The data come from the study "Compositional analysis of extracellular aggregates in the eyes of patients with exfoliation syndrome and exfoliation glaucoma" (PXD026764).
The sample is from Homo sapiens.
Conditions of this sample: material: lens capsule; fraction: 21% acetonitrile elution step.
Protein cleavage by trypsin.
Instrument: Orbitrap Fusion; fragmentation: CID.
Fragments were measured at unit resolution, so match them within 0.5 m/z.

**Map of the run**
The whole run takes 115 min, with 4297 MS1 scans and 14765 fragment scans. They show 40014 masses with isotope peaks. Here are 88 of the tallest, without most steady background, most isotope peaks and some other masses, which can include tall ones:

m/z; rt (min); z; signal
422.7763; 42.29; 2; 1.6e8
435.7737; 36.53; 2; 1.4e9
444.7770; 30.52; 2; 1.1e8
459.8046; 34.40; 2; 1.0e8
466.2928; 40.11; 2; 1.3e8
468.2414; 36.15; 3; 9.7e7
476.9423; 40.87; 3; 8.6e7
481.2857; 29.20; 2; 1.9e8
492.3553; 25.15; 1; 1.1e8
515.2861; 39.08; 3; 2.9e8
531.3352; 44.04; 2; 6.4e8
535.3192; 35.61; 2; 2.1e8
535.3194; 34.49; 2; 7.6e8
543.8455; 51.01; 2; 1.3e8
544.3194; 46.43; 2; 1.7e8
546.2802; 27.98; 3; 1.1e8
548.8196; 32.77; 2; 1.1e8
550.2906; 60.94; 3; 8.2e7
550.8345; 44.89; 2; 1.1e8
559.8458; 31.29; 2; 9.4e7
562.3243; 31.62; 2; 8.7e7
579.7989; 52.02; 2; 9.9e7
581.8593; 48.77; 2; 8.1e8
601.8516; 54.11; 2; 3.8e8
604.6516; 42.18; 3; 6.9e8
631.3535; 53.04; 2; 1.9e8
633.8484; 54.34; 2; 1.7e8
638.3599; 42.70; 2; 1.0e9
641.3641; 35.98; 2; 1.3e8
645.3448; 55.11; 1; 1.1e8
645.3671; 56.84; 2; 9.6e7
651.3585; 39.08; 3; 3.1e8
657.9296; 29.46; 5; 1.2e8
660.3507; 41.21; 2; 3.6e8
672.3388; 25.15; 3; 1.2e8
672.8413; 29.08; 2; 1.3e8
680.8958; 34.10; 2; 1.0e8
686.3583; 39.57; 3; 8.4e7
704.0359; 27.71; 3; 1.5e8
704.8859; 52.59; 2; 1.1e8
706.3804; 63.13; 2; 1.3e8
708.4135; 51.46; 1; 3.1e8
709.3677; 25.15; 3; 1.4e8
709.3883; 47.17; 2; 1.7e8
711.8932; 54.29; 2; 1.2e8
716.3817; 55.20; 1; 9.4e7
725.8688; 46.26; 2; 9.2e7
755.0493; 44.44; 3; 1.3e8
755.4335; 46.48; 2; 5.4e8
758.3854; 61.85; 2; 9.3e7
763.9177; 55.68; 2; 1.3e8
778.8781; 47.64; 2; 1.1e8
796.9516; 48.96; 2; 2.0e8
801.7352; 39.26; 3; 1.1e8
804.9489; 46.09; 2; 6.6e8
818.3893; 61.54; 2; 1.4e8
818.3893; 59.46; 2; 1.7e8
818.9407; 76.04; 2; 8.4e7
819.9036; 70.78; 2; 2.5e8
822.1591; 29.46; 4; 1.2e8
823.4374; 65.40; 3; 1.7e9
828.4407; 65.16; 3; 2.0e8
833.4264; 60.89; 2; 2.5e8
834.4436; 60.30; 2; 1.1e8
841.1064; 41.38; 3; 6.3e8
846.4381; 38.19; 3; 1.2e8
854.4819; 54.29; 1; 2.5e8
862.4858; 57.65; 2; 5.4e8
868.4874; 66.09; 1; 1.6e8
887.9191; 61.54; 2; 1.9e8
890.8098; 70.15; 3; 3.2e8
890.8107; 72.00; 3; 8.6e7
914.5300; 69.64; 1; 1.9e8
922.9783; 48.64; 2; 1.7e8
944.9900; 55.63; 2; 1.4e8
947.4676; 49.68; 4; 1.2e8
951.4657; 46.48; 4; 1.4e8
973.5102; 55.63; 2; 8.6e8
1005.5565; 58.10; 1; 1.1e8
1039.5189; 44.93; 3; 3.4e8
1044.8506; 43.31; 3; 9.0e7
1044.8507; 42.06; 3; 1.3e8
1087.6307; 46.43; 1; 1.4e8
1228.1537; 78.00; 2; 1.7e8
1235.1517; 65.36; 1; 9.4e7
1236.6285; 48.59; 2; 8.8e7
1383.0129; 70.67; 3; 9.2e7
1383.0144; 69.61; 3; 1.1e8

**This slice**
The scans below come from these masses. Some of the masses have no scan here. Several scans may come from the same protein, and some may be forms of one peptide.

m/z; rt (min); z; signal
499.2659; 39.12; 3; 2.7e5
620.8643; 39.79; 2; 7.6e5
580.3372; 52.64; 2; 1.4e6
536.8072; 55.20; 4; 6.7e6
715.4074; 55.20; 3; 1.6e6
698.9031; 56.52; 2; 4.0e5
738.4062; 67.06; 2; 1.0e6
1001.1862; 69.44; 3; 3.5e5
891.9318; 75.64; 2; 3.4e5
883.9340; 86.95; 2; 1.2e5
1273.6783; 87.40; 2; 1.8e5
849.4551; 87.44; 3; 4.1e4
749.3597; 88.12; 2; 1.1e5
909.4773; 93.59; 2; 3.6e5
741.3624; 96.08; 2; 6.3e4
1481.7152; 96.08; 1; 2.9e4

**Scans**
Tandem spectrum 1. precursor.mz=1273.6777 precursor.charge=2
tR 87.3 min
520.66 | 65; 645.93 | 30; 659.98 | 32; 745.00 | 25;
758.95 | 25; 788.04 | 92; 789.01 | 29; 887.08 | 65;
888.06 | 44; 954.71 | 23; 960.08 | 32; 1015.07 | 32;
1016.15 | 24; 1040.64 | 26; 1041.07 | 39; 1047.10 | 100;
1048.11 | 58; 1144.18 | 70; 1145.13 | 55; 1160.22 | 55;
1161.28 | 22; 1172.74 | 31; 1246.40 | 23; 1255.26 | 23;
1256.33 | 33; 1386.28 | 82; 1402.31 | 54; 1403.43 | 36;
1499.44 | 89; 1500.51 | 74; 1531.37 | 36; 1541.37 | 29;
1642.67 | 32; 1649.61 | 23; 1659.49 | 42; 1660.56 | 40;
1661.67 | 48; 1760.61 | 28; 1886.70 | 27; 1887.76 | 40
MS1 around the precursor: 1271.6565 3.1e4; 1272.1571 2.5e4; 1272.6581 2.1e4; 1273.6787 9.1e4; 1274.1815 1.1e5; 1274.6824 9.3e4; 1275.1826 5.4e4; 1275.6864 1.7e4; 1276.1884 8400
Annotated peaks:
645.93: y5
745.00: y6
960.08: y8
1047.10: y9
1160.22: y10
1402.31: y12
1531.37: y13
1659.49: y14
1886.70: y16
659.98: b4
788.04: b5
887.08: b6
1015.07: b7
1144.18: b8
1386.28: b10
1499.44: b11
1255.26: b9-H2O
789.01: b5 M+1
888.06: b6 M+1
1016.15: b7 M+1
1048.11: y9 M+1
1145.13: b8 M+1
1161.28: y10 M+1
1403.43: y12 M+1
1500.51: b11 M+1
1660.56: y14 M+1
Match: [+229.1629]-TLSEQVQEELLSSQVTQELR, 99%
Protein: Apolipoprotein E (APOE, P02649)

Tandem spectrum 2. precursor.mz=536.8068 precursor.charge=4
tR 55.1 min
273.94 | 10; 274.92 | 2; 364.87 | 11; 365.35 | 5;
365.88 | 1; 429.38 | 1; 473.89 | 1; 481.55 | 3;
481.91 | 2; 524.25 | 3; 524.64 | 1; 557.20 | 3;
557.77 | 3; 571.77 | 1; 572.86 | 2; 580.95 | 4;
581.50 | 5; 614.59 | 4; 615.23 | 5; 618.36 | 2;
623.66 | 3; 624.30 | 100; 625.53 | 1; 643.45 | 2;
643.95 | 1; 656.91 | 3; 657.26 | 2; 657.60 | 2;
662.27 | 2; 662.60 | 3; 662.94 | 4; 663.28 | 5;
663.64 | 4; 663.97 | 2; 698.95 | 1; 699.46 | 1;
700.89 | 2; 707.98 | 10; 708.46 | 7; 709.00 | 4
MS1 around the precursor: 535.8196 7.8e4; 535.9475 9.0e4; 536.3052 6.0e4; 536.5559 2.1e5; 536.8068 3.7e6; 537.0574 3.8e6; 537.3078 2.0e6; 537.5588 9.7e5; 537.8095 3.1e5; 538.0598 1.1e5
Annotated peaks:
273.94: y2
708.46: y10++
624.30: b12+++
Match: [+229.1629]-DRLDEVK[+229.1629]EQVAEVR, 95%
Protein: Apolipoprotein E (APOE, P02649)

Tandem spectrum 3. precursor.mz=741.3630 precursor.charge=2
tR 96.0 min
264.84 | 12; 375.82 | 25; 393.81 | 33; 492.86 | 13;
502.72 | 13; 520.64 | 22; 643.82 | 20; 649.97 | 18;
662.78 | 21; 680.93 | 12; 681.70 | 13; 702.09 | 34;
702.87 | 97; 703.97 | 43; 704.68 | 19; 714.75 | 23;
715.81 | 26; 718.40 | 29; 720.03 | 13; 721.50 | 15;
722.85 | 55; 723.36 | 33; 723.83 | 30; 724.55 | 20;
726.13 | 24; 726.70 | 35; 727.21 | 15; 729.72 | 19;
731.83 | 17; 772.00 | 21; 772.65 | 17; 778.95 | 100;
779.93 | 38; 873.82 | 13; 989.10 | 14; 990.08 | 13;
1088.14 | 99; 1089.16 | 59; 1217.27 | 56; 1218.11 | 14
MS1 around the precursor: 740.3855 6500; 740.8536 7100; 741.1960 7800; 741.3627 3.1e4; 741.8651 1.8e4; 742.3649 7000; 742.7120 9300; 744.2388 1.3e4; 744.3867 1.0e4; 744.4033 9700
Annotated peaks:
264.84: y2
393.81: y3
492.86: y4
702.87: y6
649.97: b3
778.95: b4
989.10: b6
1088.14: b7
1217.27: b8
375.82: y3-H2O
703.97: y6 M+1
779.93: b4 M+1
1089.16: b7 M+1
1218.11: b8 M+1
Match: [+229.1629]-SWFEPLVEDM, 90%
Protein: Apolipoprotein E (APOE, P02649)

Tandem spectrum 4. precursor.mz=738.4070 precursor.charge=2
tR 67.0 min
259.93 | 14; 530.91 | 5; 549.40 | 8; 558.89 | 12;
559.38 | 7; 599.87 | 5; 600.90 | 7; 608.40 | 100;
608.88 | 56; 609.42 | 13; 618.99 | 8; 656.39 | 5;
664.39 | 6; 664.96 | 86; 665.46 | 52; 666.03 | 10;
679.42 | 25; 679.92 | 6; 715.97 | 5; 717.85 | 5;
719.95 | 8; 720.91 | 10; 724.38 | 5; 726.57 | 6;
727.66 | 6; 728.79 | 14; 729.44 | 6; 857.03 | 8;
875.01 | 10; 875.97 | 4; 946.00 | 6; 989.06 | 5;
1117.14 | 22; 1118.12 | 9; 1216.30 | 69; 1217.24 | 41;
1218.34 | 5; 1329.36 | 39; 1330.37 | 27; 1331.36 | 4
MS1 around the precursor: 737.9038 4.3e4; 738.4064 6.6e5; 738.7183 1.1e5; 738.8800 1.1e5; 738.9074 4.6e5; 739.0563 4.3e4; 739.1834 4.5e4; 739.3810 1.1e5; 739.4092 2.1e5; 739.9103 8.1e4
Annotated peaks:
259.93: y2
857.03: y7
618.99: b3
875.01: b5
989.06: b6
1117.14: b7
1216.30: b8
1329.36: b9
875.97: b5 M+1
1118.12: b7 M+1
1217.24: b8 M+1
1330.37: b9 M+1
Match: [+229.1629]-FLEQQNQVLQ, 99%
Protein: Keratin, type II cytoskeletal 1 (KRT1, P04264) (or a close relative), a common contaminant

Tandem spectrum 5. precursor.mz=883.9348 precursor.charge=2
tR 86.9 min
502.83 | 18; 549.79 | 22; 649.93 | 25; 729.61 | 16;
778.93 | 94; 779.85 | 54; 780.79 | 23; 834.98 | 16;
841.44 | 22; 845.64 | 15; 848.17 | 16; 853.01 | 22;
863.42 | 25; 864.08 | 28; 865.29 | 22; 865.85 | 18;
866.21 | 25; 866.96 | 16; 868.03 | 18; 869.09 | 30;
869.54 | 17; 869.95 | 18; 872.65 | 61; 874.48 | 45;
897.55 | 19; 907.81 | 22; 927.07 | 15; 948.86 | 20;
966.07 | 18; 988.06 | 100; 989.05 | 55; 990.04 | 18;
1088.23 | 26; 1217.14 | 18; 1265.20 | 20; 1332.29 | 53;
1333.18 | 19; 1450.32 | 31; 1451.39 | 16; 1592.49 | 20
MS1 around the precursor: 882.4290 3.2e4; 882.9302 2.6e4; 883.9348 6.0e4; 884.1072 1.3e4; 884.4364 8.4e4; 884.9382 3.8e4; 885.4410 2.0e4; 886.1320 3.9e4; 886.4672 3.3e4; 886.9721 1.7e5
Compared with scan 3, the neutral mass is about 285.14 Da heavier. The peaks in common include scan 3's b3, b4, b7 and b8. Shifted by that mass: that scan's y2 to 549.79 (y4 here), y6 to 988.06 (y8 here).
Annotated peaks:
549.79: y4
988.06: y8
1450.32: y11
502.83: b2
649.93: b3
778.93: b4
1088.23: b7
1217.14: b8
1332.29: b9
1592.49: b11
848.17: a5
874.48: precursor-H2O++
779.85: b4 M+1
989.05: y8 M+1
1333.18: b9 M+1
1451.39: y11 M+1
Match: [+229.1629]-SWFEPLVEDMQ[+0.9840]R, 95%
Protein: Apolipoprotein E (APOE, P02649)

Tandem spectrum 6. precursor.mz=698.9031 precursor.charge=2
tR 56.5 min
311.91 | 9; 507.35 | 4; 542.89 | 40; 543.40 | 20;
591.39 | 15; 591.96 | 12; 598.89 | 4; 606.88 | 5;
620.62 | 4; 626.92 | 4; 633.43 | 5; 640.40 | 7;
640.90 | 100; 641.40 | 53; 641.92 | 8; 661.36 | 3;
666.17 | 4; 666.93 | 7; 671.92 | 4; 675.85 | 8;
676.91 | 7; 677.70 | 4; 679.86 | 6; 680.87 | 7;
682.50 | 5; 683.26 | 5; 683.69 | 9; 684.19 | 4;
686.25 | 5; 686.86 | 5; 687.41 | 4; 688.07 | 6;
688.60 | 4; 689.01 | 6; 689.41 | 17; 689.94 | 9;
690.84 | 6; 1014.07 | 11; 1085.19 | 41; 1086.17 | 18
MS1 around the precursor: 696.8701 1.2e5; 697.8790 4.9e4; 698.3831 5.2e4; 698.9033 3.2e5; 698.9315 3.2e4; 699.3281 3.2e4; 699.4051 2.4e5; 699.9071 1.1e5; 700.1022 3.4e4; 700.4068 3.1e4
Annotated peaks:
311.91: y3
598.89: b4
1085.19: b10
689.41: precursor-H2O++
1086.17: b10 M+1
Match: [+229.1629]-VQAAVGTSAAPVP, 55%
Protein: Apolipoprotein E (APOE, P02649), if the peptide is right

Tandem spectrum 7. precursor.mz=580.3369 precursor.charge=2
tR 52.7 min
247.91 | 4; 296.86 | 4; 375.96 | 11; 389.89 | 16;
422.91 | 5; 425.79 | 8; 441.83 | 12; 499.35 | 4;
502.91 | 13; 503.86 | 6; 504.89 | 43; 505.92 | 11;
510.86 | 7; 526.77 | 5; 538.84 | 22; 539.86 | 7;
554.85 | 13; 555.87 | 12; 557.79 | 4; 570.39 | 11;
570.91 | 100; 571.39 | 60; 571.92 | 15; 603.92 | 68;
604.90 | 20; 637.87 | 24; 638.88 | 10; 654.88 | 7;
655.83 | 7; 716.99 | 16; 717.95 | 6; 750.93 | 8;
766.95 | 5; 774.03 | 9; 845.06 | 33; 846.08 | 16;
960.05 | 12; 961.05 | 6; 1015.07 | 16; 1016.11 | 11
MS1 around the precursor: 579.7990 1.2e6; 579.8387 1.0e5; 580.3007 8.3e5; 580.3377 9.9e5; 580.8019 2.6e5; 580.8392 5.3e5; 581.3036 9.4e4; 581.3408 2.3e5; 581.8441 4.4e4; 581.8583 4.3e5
Annotated peaks:
375.96: y1
504.89: y2
603.92: y3
716.99: y4
774.03: y5
845.06: y6
422.91: y6++
654.88: b6
296.86: b2-H2O
425.79: b4-NH3
538.84: b5-NH3
637.87: b6-NH3
766.95: b7-NH3
570.91: precursor-H2O++
505.92: y2 M+1
539.86: b5-NH3 M+1
604.90: y3 M+1
638.88: b6-NH3 M+1
717.95: y4 M+1
846.08: y6 M+1
Match: QWAGLVEK[+229.1629], 98%
Protein: Apolipoprotein E (APOE, P02649)

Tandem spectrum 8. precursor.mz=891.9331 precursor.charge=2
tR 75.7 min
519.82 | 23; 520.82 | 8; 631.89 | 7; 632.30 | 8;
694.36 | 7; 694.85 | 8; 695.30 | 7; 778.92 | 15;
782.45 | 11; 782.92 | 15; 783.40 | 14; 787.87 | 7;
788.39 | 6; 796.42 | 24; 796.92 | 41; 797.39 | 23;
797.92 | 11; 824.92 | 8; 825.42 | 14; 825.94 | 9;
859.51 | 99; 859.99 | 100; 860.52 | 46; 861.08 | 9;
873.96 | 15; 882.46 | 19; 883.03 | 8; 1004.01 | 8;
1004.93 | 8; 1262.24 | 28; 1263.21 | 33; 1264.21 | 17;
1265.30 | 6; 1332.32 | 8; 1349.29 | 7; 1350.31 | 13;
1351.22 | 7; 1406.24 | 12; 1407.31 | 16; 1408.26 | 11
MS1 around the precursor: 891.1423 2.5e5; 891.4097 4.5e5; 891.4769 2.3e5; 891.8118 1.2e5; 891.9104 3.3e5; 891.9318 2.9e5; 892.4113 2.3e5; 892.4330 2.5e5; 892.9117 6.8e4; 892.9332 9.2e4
Annotated peaks: -
Match: no peptide assigned

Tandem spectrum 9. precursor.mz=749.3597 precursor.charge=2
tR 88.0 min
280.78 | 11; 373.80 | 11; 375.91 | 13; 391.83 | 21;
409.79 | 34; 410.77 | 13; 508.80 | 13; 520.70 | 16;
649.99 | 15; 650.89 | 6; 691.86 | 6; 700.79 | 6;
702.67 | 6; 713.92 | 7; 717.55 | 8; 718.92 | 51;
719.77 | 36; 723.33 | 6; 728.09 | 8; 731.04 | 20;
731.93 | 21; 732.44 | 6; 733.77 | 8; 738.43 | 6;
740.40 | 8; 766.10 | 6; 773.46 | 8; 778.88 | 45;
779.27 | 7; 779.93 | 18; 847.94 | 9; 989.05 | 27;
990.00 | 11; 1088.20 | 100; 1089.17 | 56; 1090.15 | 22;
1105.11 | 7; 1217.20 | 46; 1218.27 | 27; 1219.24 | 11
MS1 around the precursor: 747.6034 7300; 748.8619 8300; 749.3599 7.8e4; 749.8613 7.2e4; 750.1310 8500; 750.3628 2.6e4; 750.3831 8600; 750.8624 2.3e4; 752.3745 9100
Compared with scan 3, the neutral mass is about 15.99 Da heavier. Shared peaks include scan 3's b3, b4, b6, b7 and b8. Moved by the same mass: scan 3's y2 to 280.78, y3 to 409.79, y4 to 508.80, y6 to 718.92.
Annotated peaks:
280.78: y2
409.79: y3
508.80: y4
718.92: y6
847.94: y7
649.99: b3
779.27: b4
989.05: b6
1088.20: b7
1217.20: b8
391.83: y3-H2O
410.77: y3 M+1
650.89: b3 M+1
990.00: b6 M+1
1089.17: b7 M+1
1218.27: b8 M+1
Match: [+229.1629]-SWFEPLVEDM[+15.9949], 95%
Protein: Apolipoprotein E (APOE, P02649)

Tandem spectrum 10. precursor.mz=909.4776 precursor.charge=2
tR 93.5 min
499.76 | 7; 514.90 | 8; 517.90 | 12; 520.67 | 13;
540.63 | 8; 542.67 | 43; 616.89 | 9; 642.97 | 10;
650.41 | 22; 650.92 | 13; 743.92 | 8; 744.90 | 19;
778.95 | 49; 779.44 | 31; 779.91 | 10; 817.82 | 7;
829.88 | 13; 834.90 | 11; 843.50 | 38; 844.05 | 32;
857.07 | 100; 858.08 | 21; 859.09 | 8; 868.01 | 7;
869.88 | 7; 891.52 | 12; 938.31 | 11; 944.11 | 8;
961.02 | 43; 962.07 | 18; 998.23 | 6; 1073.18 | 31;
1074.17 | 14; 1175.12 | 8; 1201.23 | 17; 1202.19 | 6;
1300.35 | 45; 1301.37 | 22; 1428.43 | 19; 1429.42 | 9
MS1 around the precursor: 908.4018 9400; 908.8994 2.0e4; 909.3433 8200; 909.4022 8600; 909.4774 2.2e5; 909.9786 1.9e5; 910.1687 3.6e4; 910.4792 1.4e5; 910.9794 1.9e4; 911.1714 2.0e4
Annotated peaks:
517.90: y4
616.89: y5
744.90: y6
961.02: y8
1074.17: y9
1175.12: y10
514.90: b2
642.97: b3
857.07: b5
944.11: b6
1073.18: b7
1201.23: b8
1300.35: b9
1428.43: b10
499.76: y4-H2O
858.08: b5 M+1
962.07: y8 M+1
1202.19: b8 M+1
1301.37: b9 M+1
1429.42: b10 M+1
Match: [+229.1629]-WVQTLSEQVQEEL, 99%
Protein: Apolipoprotein E (APOE, P02649)

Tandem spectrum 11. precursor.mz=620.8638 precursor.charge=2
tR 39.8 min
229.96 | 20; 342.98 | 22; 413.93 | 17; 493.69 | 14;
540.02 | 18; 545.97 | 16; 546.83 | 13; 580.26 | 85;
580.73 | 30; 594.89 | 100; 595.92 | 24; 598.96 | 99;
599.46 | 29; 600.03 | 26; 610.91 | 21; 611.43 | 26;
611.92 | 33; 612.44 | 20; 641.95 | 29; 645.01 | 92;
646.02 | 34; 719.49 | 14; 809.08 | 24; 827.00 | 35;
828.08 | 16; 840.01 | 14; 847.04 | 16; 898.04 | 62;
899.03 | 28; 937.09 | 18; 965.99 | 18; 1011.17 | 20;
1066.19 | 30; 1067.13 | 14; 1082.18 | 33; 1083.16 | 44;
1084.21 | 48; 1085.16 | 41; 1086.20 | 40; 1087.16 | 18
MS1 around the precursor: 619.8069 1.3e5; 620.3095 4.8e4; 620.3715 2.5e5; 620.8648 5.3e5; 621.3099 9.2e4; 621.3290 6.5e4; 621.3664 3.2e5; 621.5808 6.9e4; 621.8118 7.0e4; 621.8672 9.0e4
Annotated peaks:
641.95: y5
827.00: y7
898.04: y8
342.98: b1
413.93: b2
598.96: b4
809.08: b6
937.09: b7
1066.19: b8
611.92: precursor-H2O++
828.08: y7 M+1
899.03: y8 M+1
1067.13: b8 M+1
Match: [+229.1629]-LAGQPLQER, 98%
Protein: Apolipoprotein E (APOE, P02649)

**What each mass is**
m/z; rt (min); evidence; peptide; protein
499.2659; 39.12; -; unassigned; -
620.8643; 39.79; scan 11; [+229.1629]-LAGQPLQER; APOE
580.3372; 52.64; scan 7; QWAGLVEK[+229.1629]; APOE
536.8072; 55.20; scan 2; [+229.1629]-DRLDEVK[+229.1629]EQVAEVR; APOE
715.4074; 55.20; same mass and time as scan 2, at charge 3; [+229.1629]-DRLDEVK[+229.1629]EQVAEVR; APOE
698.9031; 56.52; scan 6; [+229.1629]-VQAAVGTSAAPVP (uncertain); APOE, if the peptide is right
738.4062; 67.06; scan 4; [+229.1629]-FLEQQNQVLQ; KRT1 (or a close relative), a contaminant
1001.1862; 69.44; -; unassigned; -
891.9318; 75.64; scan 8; unassigned; -
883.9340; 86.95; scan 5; [+229.1629]-SWFEPLVEDMQ[+0.9840]R; APOE
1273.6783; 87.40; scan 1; [+229.1629]-TLSEQVQEELLSSQVTQELR; APOE
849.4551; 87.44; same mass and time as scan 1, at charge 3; [+229.1629]-TLSEQVQEELLSSQVTQELR; APOE
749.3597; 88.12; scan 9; [+229.1629]-SWFEPLVEDM[+15.9949]; APOE
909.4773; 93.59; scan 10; [+229.1629]-WVQTLSEQVQEEL; APOE
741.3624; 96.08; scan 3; [+229.1629]-SWFEPLVEDM; APOE
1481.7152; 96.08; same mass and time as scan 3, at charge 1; [+229.1629]-SWFEPLVEDM; APOE

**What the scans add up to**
- Scans 1, 2, 3, 5, 7, 9, 10 and 11: 7 peptides of Apolipoprotein E (APOE, P02649). These scans cover residues 57-79, 216-224, 245-258 and 281-300 of its 317 residues. Scan 6 may belong here too.